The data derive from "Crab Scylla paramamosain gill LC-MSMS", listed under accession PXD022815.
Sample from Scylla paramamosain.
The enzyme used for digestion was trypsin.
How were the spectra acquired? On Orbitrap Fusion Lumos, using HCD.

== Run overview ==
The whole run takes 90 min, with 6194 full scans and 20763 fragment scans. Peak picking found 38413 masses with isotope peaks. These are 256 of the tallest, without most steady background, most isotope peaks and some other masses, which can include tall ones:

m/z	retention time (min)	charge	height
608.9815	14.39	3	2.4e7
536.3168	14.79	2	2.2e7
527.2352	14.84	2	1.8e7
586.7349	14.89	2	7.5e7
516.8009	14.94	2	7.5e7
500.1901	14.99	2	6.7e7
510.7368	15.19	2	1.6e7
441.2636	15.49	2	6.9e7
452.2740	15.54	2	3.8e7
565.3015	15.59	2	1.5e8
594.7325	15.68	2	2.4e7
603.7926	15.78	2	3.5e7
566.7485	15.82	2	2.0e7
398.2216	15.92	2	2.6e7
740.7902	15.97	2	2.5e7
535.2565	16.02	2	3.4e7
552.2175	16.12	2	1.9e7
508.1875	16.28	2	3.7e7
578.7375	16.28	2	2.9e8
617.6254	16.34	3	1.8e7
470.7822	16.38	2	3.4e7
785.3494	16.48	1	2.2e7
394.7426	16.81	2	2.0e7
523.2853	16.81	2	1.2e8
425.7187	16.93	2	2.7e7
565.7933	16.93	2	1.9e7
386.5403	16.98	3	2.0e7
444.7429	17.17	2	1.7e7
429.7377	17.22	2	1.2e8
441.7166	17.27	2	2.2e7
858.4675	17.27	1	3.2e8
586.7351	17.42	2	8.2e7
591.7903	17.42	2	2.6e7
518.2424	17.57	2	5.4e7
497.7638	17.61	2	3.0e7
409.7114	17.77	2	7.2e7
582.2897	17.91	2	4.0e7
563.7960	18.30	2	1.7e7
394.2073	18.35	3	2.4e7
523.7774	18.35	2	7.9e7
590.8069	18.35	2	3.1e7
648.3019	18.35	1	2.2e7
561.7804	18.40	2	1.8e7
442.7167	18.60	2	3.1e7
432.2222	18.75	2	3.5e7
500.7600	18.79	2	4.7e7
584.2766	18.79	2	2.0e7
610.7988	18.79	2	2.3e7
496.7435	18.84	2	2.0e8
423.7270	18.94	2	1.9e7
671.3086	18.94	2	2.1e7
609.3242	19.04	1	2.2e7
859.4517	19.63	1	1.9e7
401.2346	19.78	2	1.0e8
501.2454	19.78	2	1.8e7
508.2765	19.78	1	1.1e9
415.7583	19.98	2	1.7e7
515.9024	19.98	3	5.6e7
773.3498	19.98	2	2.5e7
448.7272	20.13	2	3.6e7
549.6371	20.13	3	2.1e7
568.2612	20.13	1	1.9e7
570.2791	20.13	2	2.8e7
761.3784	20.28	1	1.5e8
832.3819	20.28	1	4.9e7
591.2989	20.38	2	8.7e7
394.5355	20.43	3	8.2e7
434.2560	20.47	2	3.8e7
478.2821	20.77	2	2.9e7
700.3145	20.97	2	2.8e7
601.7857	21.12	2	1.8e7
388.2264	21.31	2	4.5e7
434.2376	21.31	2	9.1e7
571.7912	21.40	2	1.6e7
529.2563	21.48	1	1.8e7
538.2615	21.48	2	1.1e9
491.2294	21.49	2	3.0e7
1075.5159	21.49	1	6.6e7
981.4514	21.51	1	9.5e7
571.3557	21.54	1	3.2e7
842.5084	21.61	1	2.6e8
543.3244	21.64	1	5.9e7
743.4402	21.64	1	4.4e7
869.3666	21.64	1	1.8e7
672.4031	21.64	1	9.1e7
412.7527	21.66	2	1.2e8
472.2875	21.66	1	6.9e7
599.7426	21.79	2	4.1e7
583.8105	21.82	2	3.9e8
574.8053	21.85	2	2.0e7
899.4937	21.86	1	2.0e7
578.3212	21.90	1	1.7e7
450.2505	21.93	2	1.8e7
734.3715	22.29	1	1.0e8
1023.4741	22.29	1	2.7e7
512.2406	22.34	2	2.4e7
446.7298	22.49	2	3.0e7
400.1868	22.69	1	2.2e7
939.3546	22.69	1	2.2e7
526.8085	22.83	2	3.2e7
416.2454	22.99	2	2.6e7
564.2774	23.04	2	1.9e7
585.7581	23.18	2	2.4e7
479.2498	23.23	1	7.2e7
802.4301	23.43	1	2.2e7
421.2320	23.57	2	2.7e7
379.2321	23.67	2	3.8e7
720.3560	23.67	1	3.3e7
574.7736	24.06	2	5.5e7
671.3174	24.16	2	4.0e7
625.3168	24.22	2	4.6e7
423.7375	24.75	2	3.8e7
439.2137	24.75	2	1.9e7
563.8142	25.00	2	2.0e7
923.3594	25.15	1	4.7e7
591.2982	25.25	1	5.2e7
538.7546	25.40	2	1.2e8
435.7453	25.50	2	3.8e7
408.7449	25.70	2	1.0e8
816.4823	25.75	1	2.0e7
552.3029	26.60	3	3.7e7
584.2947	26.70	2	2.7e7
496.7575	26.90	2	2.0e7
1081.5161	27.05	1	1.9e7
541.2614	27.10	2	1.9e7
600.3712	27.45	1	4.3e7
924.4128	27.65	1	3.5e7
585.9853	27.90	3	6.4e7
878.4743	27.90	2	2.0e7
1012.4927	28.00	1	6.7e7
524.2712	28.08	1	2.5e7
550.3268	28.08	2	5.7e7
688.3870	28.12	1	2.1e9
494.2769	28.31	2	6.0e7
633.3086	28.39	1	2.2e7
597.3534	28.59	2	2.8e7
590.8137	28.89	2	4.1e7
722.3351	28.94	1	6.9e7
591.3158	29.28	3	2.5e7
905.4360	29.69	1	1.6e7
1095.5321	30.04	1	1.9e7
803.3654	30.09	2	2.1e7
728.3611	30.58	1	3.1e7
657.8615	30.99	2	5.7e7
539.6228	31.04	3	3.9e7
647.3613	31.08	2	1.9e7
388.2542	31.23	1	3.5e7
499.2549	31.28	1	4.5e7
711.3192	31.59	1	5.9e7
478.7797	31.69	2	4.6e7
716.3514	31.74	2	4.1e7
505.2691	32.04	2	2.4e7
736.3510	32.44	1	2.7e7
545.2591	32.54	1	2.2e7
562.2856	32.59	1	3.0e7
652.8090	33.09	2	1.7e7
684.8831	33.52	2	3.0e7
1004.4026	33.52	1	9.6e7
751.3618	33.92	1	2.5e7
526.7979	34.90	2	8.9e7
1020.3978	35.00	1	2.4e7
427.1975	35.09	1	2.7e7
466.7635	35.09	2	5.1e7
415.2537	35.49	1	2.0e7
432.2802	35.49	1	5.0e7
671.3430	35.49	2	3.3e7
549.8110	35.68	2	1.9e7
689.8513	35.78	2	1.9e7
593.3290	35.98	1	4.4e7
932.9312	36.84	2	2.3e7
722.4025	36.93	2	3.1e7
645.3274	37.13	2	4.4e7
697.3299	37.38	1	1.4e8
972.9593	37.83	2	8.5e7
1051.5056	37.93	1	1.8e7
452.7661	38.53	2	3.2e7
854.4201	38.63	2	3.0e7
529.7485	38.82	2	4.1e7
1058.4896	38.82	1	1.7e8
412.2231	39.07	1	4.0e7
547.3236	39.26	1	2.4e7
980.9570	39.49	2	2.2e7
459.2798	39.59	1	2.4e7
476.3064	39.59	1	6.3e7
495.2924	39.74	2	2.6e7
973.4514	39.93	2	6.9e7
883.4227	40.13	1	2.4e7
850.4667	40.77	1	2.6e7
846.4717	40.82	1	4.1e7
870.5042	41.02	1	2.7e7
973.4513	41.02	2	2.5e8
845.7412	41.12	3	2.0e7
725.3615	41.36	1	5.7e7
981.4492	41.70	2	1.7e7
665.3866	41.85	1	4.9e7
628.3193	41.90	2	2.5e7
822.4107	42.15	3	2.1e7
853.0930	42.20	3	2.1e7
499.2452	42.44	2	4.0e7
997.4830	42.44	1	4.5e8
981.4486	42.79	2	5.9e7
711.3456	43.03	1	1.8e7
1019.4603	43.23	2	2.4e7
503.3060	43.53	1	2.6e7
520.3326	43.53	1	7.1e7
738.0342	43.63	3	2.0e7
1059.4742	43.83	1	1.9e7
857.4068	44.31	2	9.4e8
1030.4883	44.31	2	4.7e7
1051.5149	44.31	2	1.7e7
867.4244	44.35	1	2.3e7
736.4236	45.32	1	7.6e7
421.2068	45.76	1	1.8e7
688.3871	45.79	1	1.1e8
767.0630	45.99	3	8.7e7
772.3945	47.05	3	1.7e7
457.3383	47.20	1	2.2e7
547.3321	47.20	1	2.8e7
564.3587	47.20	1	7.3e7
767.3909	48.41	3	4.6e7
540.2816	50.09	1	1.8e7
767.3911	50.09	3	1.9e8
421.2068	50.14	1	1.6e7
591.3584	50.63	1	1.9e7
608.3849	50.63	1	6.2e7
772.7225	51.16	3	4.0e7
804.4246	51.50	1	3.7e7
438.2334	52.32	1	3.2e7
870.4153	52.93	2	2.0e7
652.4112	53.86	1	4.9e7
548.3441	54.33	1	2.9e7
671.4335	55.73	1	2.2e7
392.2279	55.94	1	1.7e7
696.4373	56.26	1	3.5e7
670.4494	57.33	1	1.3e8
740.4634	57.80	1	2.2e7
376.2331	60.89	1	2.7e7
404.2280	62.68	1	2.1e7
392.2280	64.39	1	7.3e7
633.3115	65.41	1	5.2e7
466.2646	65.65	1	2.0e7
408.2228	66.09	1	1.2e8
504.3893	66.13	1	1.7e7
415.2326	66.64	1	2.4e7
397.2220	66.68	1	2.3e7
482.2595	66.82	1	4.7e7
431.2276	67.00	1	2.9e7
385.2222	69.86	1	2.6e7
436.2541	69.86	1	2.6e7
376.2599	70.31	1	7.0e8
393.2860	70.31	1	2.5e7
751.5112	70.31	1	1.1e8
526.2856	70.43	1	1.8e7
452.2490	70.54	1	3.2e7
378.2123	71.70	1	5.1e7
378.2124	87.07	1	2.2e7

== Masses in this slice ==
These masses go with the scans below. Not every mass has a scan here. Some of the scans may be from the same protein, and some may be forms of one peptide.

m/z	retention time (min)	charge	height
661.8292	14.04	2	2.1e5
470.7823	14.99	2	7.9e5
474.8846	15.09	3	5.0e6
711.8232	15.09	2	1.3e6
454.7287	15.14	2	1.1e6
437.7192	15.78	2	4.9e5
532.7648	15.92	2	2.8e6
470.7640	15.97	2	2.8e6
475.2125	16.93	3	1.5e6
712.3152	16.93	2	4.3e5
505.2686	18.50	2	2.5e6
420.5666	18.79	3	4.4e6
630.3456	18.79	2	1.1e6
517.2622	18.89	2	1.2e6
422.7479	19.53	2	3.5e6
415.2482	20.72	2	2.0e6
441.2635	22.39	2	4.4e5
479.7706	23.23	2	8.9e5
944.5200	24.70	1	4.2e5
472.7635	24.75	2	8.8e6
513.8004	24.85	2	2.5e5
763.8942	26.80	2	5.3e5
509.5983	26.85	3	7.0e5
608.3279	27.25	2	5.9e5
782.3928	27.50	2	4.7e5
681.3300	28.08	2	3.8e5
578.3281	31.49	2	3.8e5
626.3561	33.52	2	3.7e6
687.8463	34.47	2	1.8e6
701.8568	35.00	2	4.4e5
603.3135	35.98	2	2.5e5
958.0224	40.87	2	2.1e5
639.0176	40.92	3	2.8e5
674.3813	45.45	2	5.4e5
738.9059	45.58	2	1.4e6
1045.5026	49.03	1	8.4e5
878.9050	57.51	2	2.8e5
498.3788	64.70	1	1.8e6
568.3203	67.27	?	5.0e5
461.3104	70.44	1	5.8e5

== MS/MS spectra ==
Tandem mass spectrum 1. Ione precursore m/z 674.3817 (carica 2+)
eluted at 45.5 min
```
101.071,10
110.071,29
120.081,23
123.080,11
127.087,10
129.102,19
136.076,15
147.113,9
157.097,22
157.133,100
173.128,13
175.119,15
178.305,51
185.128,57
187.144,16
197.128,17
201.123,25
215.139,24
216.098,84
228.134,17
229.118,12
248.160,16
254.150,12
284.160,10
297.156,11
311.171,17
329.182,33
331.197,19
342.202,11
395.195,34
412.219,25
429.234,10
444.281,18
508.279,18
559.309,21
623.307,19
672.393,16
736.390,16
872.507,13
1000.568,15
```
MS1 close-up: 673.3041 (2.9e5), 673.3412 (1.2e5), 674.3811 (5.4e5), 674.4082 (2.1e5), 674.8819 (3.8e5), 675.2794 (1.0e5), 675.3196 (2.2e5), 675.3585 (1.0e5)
Hits:
  AIVGASLIDIM(ox)TK	99%
Marked peaks: 147.11 y1, 248.16 y2, 395.20 y3, 508.28 y4, 623.31 y5, 736.39 y6, 185.13 b2, 129.10 y1-H2O, 331.20 y3-CH4SO, 444.28 y4-CH4SO, 559.31 y5-CH4SO, 672.39 y6-CH4SO, 872.51 y8-CH4SO, 1000.57 y10-CH4SO, 157.13 a2, 216.10 int(GAS), 228.13 int(VGA), 329.18 int(GASL), 342.20 int(LID), 429.23 int(SLID)

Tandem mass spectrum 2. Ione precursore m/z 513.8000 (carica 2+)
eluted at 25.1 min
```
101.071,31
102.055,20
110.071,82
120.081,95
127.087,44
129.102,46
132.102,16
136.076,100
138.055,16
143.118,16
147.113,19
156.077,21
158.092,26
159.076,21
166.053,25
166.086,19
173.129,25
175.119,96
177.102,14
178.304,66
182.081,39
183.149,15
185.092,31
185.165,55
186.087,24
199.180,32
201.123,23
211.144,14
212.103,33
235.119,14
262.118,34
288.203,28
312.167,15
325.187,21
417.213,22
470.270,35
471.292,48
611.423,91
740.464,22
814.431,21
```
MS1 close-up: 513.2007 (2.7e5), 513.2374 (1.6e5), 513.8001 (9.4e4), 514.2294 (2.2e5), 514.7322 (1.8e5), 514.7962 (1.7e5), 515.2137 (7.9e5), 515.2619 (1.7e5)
Hits:
  TGQEPIILR	99%
Marked peaks: 175.12 y1, 288.20 y2, 611.42 y5, 740.46 y6, 159.08 b2, 158.09 y1-NH3, 101.07 Imm-Q, 102.06 Imm-E

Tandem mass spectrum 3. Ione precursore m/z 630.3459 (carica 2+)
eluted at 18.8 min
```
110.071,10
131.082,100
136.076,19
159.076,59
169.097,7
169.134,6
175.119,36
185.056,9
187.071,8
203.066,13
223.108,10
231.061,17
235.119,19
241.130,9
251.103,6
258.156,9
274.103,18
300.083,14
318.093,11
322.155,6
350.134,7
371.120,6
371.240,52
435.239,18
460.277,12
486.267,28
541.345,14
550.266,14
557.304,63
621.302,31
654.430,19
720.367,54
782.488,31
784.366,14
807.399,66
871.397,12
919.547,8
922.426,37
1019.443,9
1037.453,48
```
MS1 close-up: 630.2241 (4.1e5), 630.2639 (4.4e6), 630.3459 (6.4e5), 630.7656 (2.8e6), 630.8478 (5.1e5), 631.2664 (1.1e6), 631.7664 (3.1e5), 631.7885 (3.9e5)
Hits:
  AGDPHQLGPVIR	90%
Marked peaks: 175.12 y1, 541.35 y5, 654.43 y6, 782.49 y7, 919.55 y8, 460.28 y8++, 110.07 Imm-H

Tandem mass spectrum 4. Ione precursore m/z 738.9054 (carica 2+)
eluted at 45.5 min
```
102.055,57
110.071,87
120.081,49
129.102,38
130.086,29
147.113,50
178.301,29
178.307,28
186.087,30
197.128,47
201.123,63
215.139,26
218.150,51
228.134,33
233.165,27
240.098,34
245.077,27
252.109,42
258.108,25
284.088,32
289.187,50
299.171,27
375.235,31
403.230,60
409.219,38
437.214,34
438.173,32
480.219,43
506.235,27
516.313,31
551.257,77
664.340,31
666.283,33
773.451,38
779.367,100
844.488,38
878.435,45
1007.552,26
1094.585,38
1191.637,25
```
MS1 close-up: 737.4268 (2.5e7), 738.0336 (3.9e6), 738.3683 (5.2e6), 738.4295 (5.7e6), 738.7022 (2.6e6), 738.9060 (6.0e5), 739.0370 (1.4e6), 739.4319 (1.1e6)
Hits:
  LTAPSYAAVIDVTR	99%
Marked peaks: 375.24 y3, 773.45 y7, 844.49 y8, 1007.55 y9, 1094.59 y10, 1191.64 y11, 215.14 b2, 197.13 b2-H2O

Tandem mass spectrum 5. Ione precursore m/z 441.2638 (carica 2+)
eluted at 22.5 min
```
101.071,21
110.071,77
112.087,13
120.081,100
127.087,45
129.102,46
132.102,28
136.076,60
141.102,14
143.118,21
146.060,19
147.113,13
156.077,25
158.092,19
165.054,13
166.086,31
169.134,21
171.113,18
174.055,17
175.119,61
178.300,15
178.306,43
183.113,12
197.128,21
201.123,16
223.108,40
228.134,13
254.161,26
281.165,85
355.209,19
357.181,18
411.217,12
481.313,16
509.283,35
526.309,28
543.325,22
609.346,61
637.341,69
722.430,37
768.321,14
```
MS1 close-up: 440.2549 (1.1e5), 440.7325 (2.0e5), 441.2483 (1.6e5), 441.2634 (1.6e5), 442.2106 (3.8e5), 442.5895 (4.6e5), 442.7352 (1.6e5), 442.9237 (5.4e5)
Hits:
  RPTPGQLL	70%
Marked peaks: 132.10 y1, 254.16 b2, 355.21 b3, 509.28 b5, 637.34 b6, 609.35 a6, 101.07 Imm-Q, 112.09 Imm-R-NH3

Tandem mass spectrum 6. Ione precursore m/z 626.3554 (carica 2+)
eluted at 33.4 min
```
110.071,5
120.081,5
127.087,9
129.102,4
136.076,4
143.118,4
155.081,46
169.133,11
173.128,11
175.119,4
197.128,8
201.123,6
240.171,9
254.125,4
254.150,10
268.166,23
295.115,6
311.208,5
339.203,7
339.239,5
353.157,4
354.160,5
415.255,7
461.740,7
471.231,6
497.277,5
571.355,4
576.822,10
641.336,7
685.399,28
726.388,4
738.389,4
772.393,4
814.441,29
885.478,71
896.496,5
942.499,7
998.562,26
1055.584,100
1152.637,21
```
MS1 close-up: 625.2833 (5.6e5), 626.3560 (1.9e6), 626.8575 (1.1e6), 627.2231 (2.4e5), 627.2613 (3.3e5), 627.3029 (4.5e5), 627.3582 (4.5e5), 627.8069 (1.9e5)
Hits:
  VPGLAENRPSVL	99%
Marked peaks: 415.26 y4, 571.36 y5, 685.40 y6, 814.44 y7, 885.48 y8, 998.56 y9, 1055.58 y10, 1152.64 y11, 576.82 y11++, 197.13 b2, 254.15 b3, 169.13 a2, 127.09 int(PG-CO), 155.08 int(PG), 268.17 int(PGL), 339.20 int(PGLA), 471.23 int(AENR)

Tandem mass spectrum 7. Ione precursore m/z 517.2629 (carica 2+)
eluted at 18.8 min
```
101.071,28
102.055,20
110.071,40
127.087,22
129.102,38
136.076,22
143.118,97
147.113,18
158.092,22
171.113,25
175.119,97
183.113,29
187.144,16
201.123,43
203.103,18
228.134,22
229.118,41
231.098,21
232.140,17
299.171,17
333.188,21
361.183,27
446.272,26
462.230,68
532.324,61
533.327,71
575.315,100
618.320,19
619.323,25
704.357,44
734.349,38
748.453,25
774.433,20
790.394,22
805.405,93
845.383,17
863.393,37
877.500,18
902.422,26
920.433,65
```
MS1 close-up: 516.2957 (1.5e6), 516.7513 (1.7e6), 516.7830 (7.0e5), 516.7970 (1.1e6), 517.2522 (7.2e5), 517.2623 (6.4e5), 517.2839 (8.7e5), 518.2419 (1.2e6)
Hits:
  LDTELTGER	99%
Marked peaks: 175.12 y1, 361.18 y3, 462.23 y4, 575.32 y5, 704.36 y6, 805.41 y7, 920.43 y8, 229.12 b2, 158.09 y1-NH3, 902.42 y8-H2O, 201.12 a2, 203.10 int(TE-CO), 231.10 int(TE), 102.06 Imm-E

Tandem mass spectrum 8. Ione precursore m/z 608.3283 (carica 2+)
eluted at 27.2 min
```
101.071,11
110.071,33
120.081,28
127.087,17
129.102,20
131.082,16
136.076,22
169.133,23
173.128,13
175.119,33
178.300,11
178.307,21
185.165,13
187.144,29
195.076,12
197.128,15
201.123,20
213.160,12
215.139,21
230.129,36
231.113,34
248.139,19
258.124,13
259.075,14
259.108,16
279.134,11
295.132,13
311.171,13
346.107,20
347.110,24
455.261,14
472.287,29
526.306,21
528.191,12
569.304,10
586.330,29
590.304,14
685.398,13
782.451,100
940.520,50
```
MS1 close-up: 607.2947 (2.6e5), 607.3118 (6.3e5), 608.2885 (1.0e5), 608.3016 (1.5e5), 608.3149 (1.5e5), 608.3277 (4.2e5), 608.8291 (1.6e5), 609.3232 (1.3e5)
Hits:
  QFGTPVNPSIR	99%
Marked peaks: 175.12 y1, 472.29 y4, 586.33 y5, 685.40 y6, 782.45 y7, 940.52 y9, 455.26 y4-NH3, 569.30 y5-NH3, 258.12 b2-H2O, 259.11 b2-NH3, 101.07 a1, 248.14 a2, 169.13 int(PV-CO), 173.13 int(SI-CO), 197.13 int(PV), 201.12 int(SI), 311.17 int(PVN), 120.08 Imm-F

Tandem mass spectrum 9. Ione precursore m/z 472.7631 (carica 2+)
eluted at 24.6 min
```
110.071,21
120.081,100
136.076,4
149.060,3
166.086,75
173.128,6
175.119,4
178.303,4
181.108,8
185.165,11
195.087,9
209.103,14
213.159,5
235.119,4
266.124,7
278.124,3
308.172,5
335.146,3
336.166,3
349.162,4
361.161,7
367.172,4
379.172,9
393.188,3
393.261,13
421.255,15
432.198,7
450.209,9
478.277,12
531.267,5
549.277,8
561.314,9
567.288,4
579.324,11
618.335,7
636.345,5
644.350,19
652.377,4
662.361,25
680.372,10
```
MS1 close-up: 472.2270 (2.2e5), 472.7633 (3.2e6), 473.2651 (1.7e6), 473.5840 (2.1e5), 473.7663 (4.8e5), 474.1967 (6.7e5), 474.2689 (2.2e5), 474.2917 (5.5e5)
Hits:
  LVAHGTTVF	99%
Marked peaks: 166.09 y1, 213.16 b2, 421.26 b4, 478.28 b5, 579.32 b6, 680.37 b7, 561.31 b6-H2O, 662.36 b7-H2O, 185.17 a2, 393.26 a4, 652.38 a7, 181.11 int(AH-CO), 195.09 int(HG), 209.10 int(AH), 266.12 int(AHG), 308.17 int(VAH), 367.17 int(AHGT), 110.07 Imm-H, 120.08 Imm-F

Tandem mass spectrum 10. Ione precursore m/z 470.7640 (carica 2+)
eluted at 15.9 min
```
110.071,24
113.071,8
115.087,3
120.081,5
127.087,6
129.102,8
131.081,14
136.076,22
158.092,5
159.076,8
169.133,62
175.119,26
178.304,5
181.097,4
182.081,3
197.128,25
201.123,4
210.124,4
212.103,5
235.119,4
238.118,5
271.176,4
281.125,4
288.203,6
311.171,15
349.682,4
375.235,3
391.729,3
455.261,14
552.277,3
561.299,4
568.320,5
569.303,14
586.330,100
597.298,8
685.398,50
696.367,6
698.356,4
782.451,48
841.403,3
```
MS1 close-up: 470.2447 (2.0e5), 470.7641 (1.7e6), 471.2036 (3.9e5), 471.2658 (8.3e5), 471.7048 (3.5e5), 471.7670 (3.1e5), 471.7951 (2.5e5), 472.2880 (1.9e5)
Relative to scan 8, the neutral mass is about 275.13 Da lighter. Recurring here: that scan's y1, y5, y6 and y7.
Hits:
  GTPVNPSIR	99%
Marked peaks: 175.12 y1, 288.20 y2, 375.24 y3, 586.33 y5, 685.40 y6, 782.45 y7, 391.73 y7++, 159.08 b2, 158.09 y1-NH3, 271.18 y2-NH3, 455.26 y4-NH3, 568.32 y5-H2O, 569.30 y5-NH3, 238.12 b3-H2O, 131.08 a2, 169.13 int(PV-CO), 197.13 int(PV), 201.12 int(SI), 212.10 int(NP), 311.17 int(PVN)

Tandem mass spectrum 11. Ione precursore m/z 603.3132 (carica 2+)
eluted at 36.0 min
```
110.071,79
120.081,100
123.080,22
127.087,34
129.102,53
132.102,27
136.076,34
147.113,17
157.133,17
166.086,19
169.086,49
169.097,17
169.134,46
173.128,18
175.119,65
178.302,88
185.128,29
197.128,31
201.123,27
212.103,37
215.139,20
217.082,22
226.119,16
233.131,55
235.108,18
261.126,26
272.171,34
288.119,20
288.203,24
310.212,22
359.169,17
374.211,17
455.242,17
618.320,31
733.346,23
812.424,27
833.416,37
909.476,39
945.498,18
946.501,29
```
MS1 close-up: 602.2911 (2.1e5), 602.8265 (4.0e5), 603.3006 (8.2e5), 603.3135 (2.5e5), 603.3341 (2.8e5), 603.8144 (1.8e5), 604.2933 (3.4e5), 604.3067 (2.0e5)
Hits:
  M(ox)LLVDLENSR	99%
Marked peaks: 175.12 y1, 618.32 y5, 733.35 y6, 945.50 y8, 261.13 b2, 374.21 b3, 359.17 y3-NH3, 197.13 b2-CH4SO, 310.21 b3-CH4SO, 812.42 b7-H2O, 233.13 a2

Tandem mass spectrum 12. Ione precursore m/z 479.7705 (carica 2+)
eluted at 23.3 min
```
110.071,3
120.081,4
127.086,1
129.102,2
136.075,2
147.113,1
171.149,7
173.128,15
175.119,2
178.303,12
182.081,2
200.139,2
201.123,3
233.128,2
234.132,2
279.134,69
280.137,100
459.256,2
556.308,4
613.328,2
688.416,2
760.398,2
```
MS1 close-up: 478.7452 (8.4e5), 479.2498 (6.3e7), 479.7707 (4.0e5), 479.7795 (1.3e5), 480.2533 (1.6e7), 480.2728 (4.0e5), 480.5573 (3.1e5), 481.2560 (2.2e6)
Hits:
  VVFGPPGTGK	90%
Marked peaks: 147.11 y1, 459.26 y5, 556.31 y6, 613.33 y7, 760.40 y8, 129.10 y1-H2O, 171.15 a2, 120.08 Imm-F

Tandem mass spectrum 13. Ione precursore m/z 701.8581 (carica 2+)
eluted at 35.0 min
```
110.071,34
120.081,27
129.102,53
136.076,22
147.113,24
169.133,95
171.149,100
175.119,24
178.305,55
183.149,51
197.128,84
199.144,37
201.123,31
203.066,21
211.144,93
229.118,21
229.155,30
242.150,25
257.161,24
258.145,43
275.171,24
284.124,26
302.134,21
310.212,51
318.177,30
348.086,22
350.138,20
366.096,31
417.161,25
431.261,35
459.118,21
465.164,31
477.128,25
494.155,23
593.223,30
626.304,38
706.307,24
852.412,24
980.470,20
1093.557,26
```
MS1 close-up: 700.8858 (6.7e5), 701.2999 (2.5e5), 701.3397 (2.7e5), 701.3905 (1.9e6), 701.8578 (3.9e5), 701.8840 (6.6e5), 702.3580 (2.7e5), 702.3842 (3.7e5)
Hits:
  VVDSVDIEDLGNK	90%
Marked peaks: 147.11 y1, 318.18 y3, 431.26 y4, 199.14 b2, 129.10 y1-H2O, 171.15 a2

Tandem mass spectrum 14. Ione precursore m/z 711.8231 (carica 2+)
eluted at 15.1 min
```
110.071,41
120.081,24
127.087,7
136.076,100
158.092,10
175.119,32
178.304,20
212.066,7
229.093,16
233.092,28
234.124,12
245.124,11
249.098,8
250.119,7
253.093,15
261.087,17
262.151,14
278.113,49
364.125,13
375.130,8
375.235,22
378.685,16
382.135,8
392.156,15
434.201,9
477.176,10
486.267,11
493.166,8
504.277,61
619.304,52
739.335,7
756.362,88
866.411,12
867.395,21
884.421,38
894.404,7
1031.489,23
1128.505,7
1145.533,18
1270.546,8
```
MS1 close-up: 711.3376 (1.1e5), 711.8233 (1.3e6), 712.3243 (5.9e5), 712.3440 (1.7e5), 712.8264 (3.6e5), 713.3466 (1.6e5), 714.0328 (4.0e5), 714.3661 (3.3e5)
Hits:
  YNNFQHDELSR	99%
Marked peaks: 175.12 y1, 262.15 y2, 375.24 y3, 504.28 y4, 619.30 y5, 756.36 y6, 378.69 y6++, 884.42 y7, 1031.49 y8, 1145.53 y9, 278.11 b2, 392.16 b3, 158.09 y1-NH3, 245.12 y2-NH3, 486.27 y4-H2O, 739.34 y6-NH3, 866.41 y7-H2O, 867.40 y7-NH3, 434.20 y7-NH3++, 1128.51 y9-NH3, 261.09 b2-NH3, 375.13 b3-NH3, 250.12 a2, 229.09 int(NN), 253.09 int(HD), 364.13 int(HDE-H2O), 382.14 int(HDE), 110.07 Imm-H, 120.08 Imm-F, 136.08 Imm-Y

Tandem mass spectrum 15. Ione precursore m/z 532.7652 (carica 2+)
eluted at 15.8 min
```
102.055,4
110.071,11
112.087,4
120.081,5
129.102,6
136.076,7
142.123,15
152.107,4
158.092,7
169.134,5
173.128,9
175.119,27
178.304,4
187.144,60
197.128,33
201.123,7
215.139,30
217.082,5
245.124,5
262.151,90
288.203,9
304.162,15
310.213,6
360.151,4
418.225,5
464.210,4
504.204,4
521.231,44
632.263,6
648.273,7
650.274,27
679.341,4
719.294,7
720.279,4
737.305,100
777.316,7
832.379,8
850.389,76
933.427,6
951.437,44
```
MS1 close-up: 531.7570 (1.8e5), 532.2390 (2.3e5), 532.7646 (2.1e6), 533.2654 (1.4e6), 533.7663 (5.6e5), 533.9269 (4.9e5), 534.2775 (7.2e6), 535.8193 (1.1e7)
Hits:
  ITLSEGSDSR	99%
Marked peaks: 175.12 y1, 262.15 y2, 464.21 y4, 521.23 y5, 650.27 y6, 737.31 y7, 850.39 y8, 951.44 y9, 215.14 b2, 158.09 y1-NH3, 245.12 y2-NH3, 360.15 y3-NH3, 504.20 y5-NH3, 632.26 y6-H2O, 719.29 y7-H2O, 720.28 y7-NH3, 832.38 y8-H2O, 933.43 y9-H2O, 197.13 b2-H2O, 310.21 b3-H2O, 187.14 a2, 173.13 int(LS-CO), 201.12 int(LS), 217.08 int(SE), 102.06 Imm-E, 112.09 Imm-R-NH3

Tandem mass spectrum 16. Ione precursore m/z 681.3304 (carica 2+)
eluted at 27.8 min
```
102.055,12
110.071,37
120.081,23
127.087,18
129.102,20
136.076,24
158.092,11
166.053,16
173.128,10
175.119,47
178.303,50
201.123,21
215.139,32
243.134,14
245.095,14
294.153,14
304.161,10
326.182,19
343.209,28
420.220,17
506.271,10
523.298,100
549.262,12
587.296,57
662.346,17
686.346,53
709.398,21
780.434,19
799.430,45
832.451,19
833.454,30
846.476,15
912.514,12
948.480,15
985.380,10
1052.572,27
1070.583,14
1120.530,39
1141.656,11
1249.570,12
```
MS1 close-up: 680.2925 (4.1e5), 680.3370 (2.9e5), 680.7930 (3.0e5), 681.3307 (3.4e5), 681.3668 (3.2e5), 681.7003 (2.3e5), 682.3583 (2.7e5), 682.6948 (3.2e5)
Hits:
  IEGDDGLLETSGR	99%
Marked peaks: 175.12 y1, 420.22 y4, 549.26 y5, 662.35 y6, 832.45 y8, 243.13 b2, 158.09 y1-NH3, 215.14 a2, 102.06 Imm-E

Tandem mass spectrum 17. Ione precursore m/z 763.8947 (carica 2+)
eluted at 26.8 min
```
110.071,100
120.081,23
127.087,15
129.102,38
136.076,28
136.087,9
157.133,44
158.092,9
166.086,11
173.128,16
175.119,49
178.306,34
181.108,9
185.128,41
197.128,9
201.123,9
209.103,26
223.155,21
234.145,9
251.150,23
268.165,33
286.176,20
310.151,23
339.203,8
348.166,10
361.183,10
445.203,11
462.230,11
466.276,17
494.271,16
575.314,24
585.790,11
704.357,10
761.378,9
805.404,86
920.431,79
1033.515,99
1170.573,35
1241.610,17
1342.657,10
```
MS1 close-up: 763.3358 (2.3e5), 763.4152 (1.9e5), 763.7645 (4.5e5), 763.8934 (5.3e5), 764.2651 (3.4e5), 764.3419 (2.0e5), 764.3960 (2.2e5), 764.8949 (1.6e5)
Compared with scan 7, this peptide measures about 493.26 Da heavier. Shared peaks include that scan's y1, y3, y4, y5, y6, y7 and y8.
Hits:
  ALTAHLDTELTGER	99%
Marked peaks: 175.12 y1, 361.18 y3, 462.23 y4, 575.31 y5, 704.36 y6, 805.40 y7, 920.43 y8, 1033.52 y9, 1170.57 y10, 585.79 y10++, 1241.61 y11, 1342.66 y12, 185.13 b2, 286.18 b3, 494.27 b5, 158.09 y1-NH3, 445.20 y4-NH3, 268.17 b3-H2O, 339.20 b4-H2O, 157.13 a2, 466.28 a5, 181.11 int(AH-CO), 209.10 int(AH), 223.16 int(HL-CO), 251.15 int(HL), 310.15 int(TAH), 110.07 Imm-H

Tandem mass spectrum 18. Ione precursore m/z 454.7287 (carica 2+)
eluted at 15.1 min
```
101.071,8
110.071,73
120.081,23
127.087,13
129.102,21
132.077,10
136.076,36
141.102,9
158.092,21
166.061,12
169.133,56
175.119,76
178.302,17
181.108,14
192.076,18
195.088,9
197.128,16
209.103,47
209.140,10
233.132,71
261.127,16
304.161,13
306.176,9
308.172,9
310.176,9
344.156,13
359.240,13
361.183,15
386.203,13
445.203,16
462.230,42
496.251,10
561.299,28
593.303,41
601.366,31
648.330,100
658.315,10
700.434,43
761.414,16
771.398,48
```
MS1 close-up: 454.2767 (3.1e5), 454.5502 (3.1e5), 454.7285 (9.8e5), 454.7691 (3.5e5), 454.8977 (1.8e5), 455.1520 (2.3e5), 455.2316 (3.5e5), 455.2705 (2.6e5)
Hits:
  M(ox)LSVTGER	99%
Marked peaks: 175.12 y1, 304.16 y2, 361.18 y3, 462.23 y4, 561.30 y5, 648.33 y6, 761.41 y7, 261.13 b2, 158.09 y1-NH3, 344.16 y3-NH3, 445.20 y4-NH3, 197.13 b2-CH4SO, 233.13 a2

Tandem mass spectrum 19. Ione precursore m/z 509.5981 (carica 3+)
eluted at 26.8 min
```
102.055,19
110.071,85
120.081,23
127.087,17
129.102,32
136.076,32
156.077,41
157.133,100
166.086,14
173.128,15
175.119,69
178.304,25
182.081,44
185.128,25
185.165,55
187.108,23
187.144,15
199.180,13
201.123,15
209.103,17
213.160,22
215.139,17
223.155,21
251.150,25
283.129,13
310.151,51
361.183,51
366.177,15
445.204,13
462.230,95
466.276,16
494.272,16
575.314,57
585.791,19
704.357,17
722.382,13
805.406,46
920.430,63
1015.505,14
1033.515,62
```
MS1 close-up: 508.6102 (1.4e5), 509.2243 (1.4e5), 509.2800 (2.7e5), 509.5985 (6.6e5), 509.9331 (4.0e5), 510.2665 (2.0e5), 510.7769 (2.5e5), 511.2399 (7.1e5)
The same neutral mass as scan 17, at another charge and at about the same time. Shared peaks include scan 17's y3, y4, y5, y6, y7, y8, y9 and y10++.
Hits:
  ALTAHLDTELTGER	99%
Marked peaks: 175.12 y1, 361.18 y3, 462.23 y4, 575.31 y5, 704.36 y6, 805.41 y7, 920.43 y8, 1033.52 y9, 585.79 y10++, 185.13 b2, 494.27 b5, 722.38 b7, 445.20 y4-NH3, 1015.51 y9-H2O, 157.13 a2, 466.28 a5, 187.14 int(LT-CO), 209.10 int(AH), 215.14 int(LT), 223.16 int(HL-CO), 251.15 int(HL), 310.15 int(TAH), 366.18 int(HLD), 102.06 Imm-E, 110.07 Imm-H

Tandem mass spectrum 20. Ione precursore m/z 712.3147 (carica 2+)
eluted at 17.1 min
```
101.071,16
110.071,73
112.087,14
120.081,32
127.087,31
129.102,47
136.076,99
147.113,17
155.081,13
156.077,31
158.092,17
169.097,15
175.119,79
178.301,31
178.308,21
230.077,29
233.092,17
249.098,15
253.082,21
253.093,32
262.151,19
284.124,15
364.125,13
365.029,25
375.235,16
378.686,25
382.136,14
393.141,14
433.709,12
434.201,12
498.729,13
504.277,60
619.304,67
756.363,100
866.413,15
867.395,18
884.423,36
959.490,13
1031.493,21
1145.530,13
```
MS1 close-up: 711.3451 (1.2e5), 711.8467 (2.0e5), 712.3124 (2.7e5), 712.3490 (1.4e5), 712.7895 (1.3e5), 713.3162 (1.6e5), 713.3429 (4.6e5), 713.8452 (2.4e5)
Compared with scan 14, the neutral mass is about 0.98 Da heavier. The peaks in common include scan 14's y3, y4, y5, y6, y6++, y7, y8 and y9. Shifted by that mass: scan 14's b3 to 393.14.
Hits:
  YN(deam)NFQHDELSR	98%
Marked peaks: 175.12 y1, 262.15 y2, 375.24 y3, 504.28 y4, 619.30 y5, 756.36 y6, 378.69 y6++, 884.42 y7, 1031.49 y8, 1145.53 y9, 393.14 b3, 158.09 y1-NH3, 866.41 y7-H2O, 867.40 y7-NH3, 433.71 y7-H2O++, 434.20 y7-NH3++, 230.08 int(N(deam)N), 253.09 int(HD), 364.13 int(HDE-H2O), 382.14 int(HDE), 101.07 Imm-Q, 110.07 Imm-H, 112.09 Imm-R-NH3, 120.08 Imm-F, 136.08 Imm-Y

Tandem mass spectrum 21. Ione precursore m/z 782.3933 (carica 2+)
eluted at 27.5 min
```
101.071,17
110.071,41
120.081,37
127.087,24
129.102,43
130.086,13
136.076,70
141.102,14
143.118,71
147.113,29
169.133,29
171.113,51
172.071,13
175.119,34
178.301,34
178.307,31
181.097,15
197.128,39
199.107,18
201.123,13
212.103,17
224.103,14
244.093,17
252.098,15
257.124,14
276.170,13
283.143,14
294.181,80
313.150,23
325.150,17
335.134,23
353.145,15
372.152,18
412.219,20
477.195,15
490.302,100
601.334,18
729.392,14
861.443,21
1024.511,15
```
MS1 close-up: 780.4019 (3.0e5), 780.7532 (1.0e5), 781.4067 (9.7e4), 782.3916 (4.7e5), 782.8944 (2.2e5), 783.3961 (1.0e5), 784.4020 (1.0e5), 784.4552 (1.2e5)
Hits:
  AVNGPTYDQQPVFK	90%
Marked peaks: 147.11 y1, 294.18 y2, 490.30 y4, 861.44 y7, 1024.51 y8, 171.11 b2, 129.10 y1-H2O, 130.09 y1-NH3, 276.17 y2-H2O, 601.33 y5-NH3, 729.39 y6-NH3, 325.15 b4-NH3, 143.12 a2, 169.13 int(PV-CO), 172.07 int(NG), 181.10 int(PT-H2O), 197.13 int(PV), 199.11 int(PT), 244.09 int(DQ), 257.12 int(QQ), 372.15 int(DQQ), 477.20 int(PTYD), 101.07 Imm-Q, 120.08 Imm-F, 136.08 Imm-Y

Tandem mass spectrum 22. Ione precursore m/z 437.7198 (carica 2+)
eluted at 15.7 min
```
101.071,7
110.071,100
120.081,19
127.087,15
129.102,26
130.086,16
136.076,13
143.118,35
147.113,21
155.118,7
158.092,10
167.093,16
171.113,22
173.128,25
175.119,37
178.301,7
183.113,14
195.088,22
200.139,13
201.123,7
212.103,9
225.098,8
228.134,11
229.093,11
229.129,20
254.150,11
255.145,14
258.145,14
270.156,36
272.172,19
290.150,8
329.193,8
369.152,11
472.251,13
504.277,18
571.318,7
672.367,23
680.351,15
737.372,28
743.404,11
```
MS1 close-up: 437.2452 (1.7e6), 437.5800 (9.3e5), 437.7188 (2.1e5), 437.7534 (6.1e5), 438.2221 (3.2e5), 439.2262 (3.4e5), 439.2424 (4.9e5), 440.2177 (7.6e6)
Hits:
  HGPNFFR	90%
Marked peaks: 175.12 y1, 680.35 y5, 737.37 y6, 195.09 b2, 158.09 y1-NH3, 167.09 a2, 110.07 Imm-H, 120.08 Imm-F

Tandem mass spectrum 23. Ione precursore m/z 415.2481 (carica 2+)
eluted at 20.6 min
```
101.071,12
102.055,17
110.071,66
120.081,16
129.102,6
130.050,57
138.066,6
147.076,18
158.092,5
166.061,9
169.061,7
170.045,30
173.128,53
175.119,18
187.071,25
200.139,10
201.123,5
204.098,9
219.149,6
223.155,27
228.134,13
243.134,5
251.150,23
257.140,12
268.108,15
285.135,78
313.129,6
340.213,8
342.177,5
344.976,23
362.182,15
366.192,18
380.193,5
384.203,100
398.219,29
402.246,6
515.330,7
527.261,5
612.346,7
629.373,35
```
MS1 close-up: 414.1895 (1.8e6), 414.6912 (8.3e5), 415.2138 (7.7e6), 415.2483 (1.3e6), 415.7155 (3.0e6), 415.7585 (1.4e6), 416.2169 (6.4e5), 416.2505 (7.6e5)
Hits:
  TVNLNIR	75%
Marked peaks: 175.12 y1, 402.25 y3, 515.33 y4, 629.37 y5, 201.12 b2, 158.09 y1-NH3, 612.35 y5-NH3, 173.13 a2

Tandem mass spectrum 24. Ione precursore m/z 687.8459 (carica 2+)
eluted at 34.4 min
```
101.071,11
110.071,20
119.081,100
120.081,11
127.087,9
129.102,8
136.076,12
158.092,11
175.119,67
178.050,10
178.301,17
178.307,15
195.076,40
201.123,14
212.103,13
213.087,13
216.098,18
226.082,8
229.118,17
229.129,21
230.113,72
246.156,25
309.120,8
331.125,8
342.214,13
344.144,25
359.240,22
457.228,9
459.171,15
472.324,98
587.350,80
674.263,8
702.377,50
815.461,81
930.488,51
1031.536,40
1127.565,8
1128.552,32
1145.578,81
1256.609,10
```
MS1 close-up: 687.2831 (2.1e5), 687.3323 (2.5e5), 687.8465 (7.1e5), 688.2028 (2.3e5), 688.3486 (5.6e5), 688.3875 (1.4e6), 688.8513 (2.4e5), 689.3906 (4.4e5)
Hits:
  TQNTDLDDIIAR	99%
Marked peaks: 175.12 y1, 246.16 y2, 359.24 y3, 472.32 y4, 587.35 y5, 702.38 y6, 815.46 y7, 930.49 y8, 1031.54 y9, 1145.58 y10, 230.11 b2, 158.09 y1-NH3, 229.13 y2-NH3, 342.21 y3-NH3, 1127.57 y10-H2O, 1128.55 y10-NH3, 1256.61 y11-NH3, 212.10 b2-H2O, 213.09 b2-NH3, 201.12 int(DL-CO), 216.10 int(NT), 229.12 int(DL), 331.13 int(NTD), 344.14 int(DLD), 457.23 int(LDDI), 459.17 int(DLDD), 101.07 Imm-Q

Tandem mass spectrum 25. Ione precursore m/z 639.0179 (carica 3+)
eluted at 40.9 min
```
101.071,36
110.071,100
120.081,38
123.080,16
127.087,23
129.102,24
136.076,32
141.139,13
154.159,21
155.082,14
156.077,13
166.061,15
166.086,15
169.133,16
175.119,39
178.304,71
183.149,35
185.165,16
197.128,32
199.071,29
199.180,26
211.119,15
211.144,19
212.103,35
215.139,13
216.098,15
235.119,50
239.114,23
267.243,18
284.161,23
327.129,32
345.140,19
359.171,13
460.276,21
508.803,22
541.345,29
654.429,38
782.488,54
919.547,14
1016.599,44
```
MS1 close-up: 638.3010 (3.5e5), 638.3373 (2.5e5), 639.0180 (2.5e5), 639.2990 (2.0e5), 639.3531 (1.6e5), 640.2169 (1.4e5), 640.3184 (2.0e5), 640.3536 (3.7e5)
Compared with scan 3, this peptide measures about 655.35 Da heavier. Recurring here: scan 3's y1, y5, y6, y7, y8 and y8++.
Hits:
  DTQVVLAGDPHQLGPVIR	90%
Marked peaks: 175.12 y1, 541.35 y5, 654.43 y6, 782.49 y7, 919.55 y8, 460.28 y8++, 1016.60 y9, 508.80 y9++, 345.14 b3, 199.07 b2-H2O, 327.13 b3-H2O, 101.07 Imm-Q, 110.07 Imm-H

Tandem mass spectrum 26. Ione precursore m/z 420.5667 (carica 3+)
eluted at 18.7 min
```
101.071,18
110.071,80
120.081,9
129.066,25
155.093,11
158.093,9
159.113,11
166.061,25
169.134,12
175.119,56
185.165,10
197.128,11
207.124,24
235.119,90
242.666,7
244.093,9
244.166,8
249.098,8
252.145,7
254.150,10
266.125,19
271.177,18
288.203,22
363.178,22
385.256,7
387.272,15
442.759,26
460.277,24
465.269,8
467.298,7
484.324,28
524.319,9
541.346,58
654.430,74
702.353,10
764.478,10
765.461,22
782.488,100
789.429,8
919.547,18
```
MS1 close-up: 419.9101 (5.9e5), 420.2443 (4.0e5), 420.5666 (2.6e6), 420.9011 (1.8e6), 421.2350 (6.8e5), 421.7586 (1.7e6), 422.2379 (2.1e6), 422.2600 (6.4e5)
The same neutral mass as scan 3, at another charge and at about the same time. The peaks in common include scan 3's y1, y5, y6, y7, y8 and y8++.
Hits:
  AGDPHQLGPVIR	99%
Marked peaks: 175.12 y1, 288.20 y2, 387.27 y3, 484.32 y4, 242.67 y4++, 541.35 y5, 271.18 y5++, 654.43 y6, 782.49 y7, 919.55 y8, 460.28 y8++, 129.07 b2, 244.09 b3, 158.09 y1-NH3, 467.30 y4-NH3, 524.32 y5-NH3, 765.46 y7-NH3, 101.07 a2, 169.13 int(PV-CO), 197.13 int(PV), 207.12 int(PH-CO), 235.12 int(PH), 254.15 int(GPV), 266.13 int(HQ), 363.18 int(PHQ), 110.07 Imm-H

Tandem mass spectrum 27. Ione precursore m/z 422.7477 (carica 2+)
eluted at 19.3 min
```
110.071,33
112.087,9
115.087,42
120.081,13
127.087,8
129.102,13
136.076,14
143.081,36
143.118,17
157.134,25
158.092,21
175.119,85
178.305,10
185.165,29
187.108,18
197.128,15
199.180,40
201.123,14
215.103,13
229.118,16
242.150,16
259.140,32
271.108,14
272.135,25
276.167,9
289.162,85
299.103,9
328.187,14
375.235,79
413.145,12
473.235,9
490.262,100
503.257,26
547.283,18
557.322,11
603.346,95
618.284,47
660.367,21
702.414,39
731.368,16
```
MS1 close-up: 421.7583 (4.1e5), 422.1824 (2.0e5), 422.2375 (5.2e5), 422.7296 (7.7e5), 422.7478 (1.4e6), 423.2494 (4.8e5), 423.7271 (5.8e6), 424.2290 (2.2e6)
Hits:
  AAVIDVTR	99%
Marked peaks: 175.12 y1, 276.17 y2, 375.24 y3, 490.26 y4, 603.35 y5, 702.41 y6, 143.08 b2, 242.15 b3, 158.09 y1-NH3, 259.14 y2-NH3, 473.24 y4-NH3, 115.09 a2, 187.11 int(DV-CO), 201.12 int(VT), 215.10 int(DV), 229.12 int(ID), 328.19 int(VID), 112.09 Imm-R-NH3

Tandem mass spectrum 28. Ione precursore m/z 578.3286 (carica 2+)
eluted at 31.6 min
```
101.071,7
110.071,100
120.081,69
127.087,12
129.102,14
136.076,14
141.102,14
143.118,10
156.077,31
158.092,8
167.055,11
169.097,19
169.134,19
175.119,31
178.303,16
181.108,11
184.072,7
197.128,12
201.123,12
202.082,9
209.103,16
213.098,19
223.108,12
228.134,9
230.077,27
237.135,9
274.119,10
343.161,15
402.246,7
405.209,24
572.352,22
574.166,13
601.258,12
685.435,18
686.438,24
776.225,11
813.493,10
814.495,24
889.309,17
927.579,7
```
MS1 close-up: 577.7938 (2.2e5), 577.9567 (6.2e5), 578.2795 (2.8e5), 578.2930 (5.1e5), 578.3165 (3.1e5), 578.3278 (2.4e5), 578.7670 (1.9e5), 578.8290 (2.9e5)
Hits:
  NDLQIAVQVR	99%
Marked peaks: 175.12 y1, 402.25 y3, 572.35 y5, 685.44 y6, 813.49 y7, 230.08 b2, 343.16 b3, 158.09 y1-NH3, 202.08 a2, 101.07 Imm-Q

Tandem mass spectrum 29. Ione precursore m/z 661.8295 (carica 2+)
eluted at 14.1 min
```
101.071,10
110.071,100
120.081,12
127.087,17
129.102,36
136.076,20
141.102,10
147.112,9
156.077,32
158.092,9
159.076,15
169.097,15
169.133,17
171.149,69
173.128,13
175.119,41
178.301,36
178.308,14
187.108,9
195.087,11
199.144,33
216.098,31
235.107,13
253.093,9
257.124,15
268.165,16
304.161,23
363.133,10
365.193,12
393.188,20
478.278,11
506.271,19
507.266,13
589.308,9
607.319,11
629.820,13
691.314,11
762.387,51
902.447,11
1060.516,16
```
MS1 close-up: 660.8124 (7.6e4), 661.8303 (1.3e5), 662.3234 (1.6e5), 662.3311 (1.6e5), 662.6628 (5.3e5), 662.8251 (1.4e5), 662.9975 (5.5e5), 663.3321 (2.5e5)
Hits:
  VVSAGM(ox)PTGHITH	75%
Marked peaks: 156.08 y1, 257.12 y2, 507.27 y4, 762.39 y7, 199.14 b2, 902.45 y9-CH4SO, 1060.52 y11-CH4SO, 268.17 b3-H2O, 171.15 a2, 216.10 int(SAG), 363.13 int(SAGM(ox)), 393.19 int(PTGH), 506.27 int(PTGHI), 607.32 int(PTGHIT), 110.07 Imm-H

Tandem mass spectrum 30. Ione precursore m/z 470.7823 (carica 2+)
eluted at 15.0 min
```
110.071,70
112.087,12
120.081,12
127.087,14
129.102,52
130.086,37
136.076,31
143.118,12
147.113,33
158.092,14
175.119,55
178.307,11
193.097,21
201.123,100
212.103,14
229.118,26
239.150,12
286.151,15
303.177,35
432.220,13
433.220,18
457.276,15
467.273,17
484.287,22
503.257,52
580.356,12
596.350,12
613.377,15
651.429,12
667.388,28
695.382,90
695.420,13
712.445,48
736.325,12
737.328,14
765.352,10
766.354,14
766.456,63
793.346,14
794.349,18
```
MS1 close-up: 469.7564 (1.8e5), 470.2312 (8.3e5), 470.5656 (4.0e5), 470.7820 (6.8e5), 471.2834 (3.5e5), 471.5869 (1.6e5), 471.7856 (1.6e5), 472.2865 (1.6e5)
Hits:
  DLVRPNVK	99%
Marked peaks: 147.11 y1, 457.28 y4, 613.38 y5, 712.45 y6, 229.12 b2, 484.29 b4, 695.38 b6, 129.10 y1-H2O, 130.09 y1-NH3, 596.35 y5-NH3, 695.42 y6-NH3, 201.12 a2, 667.39 a6, 467.27 int(VRPN), 112.09 Imm-R-NH3

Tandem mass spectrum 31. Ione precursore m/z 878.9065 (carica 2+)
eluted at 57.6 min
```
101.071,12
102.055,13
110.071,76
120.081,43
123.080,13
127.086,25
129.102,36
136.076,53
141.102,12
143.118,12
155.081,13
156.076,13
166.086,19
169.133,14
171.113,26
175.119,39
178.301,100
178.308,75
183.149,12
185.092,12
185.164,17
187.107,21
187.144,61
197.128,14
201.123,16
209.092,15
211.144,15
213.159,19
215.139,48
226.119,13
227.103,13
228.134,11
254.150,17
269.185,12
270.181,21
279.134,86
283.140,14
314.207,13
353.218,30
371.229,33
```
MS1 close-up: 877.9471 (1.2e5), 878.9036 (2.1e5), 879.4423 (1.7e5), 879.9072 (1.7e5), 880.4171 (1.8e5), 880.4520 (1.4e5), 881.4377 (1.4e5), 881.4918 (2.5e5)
Hits: no confident match

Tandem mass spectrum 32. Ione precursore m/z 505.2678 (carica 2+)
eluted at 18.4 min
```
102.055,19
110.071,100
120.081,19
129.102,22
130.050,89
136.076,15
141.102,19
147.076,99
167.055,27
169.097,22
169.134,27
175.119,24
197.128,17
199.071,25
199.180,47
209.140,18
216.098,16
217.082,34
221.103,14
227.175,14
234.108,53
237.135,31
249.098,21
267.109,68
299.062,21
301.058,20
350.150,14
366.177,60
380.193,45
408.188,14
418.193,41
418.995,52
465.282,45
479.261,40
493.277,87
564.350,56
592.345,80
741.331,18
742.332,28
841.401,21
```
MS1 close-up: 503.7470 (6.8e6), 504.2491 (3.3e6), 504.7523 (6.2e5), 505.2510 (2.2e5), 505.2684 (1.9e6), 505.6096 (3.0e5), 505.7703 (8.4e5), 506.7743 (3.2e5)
Hits:
  LLEHVPSSQ	99%
Marked peaks: 147.08 y1, 234.11 y2, 418.19 y4, 227.18 b2, 493.28 b4, 592.35 b5, 130.05 y1-NH3, 216.10 y2-H2O, 217.08 y2-NH3, 199.18 a2, 465.28 a4, 564.35 a5, 169.13 int(VP-CO), 197.13 int(VP), 209.14 int(HV-CO), 237.14 int(HV), 249.10 int(EH-H2O), 267.11 int(EH), 366.18 int(EHV), 380.19 int(LEH), 479.26 int(LEHV), 102.06 Imm-E, 110.07 Imm-H

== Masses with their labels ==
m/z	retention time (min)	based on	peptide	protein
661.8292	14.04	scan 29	VVSAGM(ox)PTGHITH (uncertain)	RNA helicase (A0AAW0TAG5), if the peptide is right
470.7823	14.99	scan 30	DLVRPNVK	Globin domain-containing protein (A0AAW0U537)
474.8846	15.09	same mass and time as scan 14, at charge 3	YNNFQHDELSR	Phospholipase B-like (A0AAW0TJR1)
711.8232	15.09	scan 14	YNNFQHDELSR	Phospholipase B-like (A0AAW0TJR1)
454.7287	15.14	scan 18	M(ox)LSVTGER	Clotting protein (A0A3G1VUM8)
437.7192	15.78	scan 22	HGPNFFR	Globin domain-containing protein (A0AAW0U537)
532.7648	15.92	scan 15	ITLSEGSDSR	Clotting protein (A0A3G1VUM8)
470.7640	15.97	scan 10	GTPVNPSIR	Iron-binding zinc finger CDGSH type domain-containing protein (A0AAW0TDK0)
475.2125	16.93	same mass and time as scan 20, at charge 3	YN(deam)NFQHDELSR	Phospholipase B-like (A0AAW0TJR1)
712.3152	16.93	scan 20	YN(deam)NFQHDELSR	Phospholipase B-like (A0AAW0TJR1)
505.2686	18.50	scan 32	LLEHVPSSQ	RNA helicase (A0AAW0TAG5)
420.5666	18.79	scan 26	AGDPHQLGPVIR	RNA helicase (A0AAW0TAG5)
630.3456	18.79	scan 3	AGDPHQLGPVIR	RNA helicase (A0AAW0TAG5)
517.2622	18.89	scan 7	LDTELTGER	C-type lectin domain-containing protein (A0AAW0UC35)
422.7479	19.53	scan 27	AAVIDVTR	Clotting protein (A0A3G1VUM8)
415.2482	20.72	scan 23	TVNLNIR (uncertain)	Clotting protein (A0A3G1VUM8), if the peptide is right
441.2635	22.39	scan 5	RPTPGQLL (uncertain)	RNA helicase (A0AAW0TAG5), if the peptide is right
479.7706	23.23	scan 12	VVFGPPGTGK	RNA helicase (A0AAW0TAG5)
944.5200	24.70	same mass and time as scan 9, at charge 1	LVAHGTTVF	Globin domain-containing protein (A0AAW0U537)
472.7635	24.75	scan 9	LVAHGTTVF	Globin domain-containing protein (A0AAW0U537)
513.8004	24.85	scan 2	TGQEPIILR	RNA helicase (A0AAW0TAG5)
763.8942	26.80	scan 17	ALTAHLDTELTGER	C-type lectin domain-containing protein (A0AAW0UC35)
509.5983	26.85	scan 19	ALTAHLDTELTGER	C-type lectin domain-containing protein (A0AAW0UC35)
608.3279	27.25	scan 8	QFGTPVNPSIR	Iron-binding zinc finger CDGSH type domain-containing protein (A0AAW0TDK0)
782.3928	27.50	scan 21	AVNGPTYDQQPVFK	Phospholipase B-like (A0AAW0TJR1)
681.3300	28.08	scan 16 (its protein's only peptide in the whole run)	IEGDDGLLETSGR	DNA-directed RNA polymerases I, II, and III subunit RPABC3 (A0AAW0UMZ7) (rests on one peptide)
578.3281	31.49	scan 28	NDLQIAVQVR	Clotting protein (A0A3G1VUM8)
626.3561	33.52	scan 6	VPGLAENRPSVL	RNA helicase (A0AAW0TAG5)
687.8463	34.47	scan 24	TQNTDLDDIIAR	RNA helicase (A0AAW0TAG5)
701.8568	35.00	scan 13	VVDSVDIEDLGNK	Iron-binding zinc finger CDGSH type domain-containing protein (A0AAW0TDK0)
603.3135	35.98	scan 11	M(ox)LLVDLENSR	Clotting protein (A0A3G1VUM8)
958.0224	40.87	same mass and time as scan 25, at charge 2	DTQVVLAGDPHQLGPVIR	RNA helicase (A0AAW0TAG5)
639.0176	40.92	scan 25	DTQVVLAGDPHQLGPVIR	RNA helicase (A0AAW0TAG5)
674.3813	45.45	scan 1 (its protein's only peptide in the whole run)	AIVGASLIDIM(ox)TK	Large ribosomal subunit protein eL24 (A0AAW0TWB4) (rests on one peptide)
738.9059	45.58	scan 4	LTAPSYAAVIDVTR	Clotting protein (A0A3G1VUM8)
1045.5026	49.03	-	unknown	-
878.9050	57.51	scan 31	unknown	-
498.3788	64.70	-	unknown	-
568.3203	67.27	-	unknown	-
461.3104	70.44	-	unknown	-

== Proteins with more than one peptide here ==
- Scans 2, 3, 6, 12, 24, 25, 26 and 32: 7 peptides of RNA helicase (O3P69_009134, A0AAW0TAG5). These scans cover residues 99-107, 318-329, 452-461, 498-506, 596-613 and 858-869 of its 898 residues. Scans 5 and 29 may belong here too.
- Scans 4, 11, 15, 18, 27 and 28: 6 peptides of Clotting protein (A0A3G1VUM8). These scans cover residues 658-667, 867-874, 1032-1041, 1405-1414 and 1423-1436 of its 1537 residues. Scan 23 may belong here too.
- Scans 7, 17 and 19: 2 peptides of C-type lectin domain-containing protein (O3P69_005516, A0AAW0UC35). These scans cover residues 64-77 of its 149 residues.
- Scans 8, 10 and 13: 3 peptides of Iron-binding zinc finger CDGSH type domain-containing protein (O3P69_016508, A0AAW0TDK0). These scans cover residues 36-46 and 52-64 of its 103 residues.
- Scans 9, 22 and 30: 3 peptides of Globin domain-containing protein (O3P69_006682, A0AAW0U537). These scans cover residues 55-62, 64-70 and 101-109 of its 190 residues.
- Scans 14, 20 and 21: 2 peptides of Phospholipase B-like (O3P69_020097, A0AAW0TJR1). These scans cover residues 446-456 and 512-525 of its 555 residues.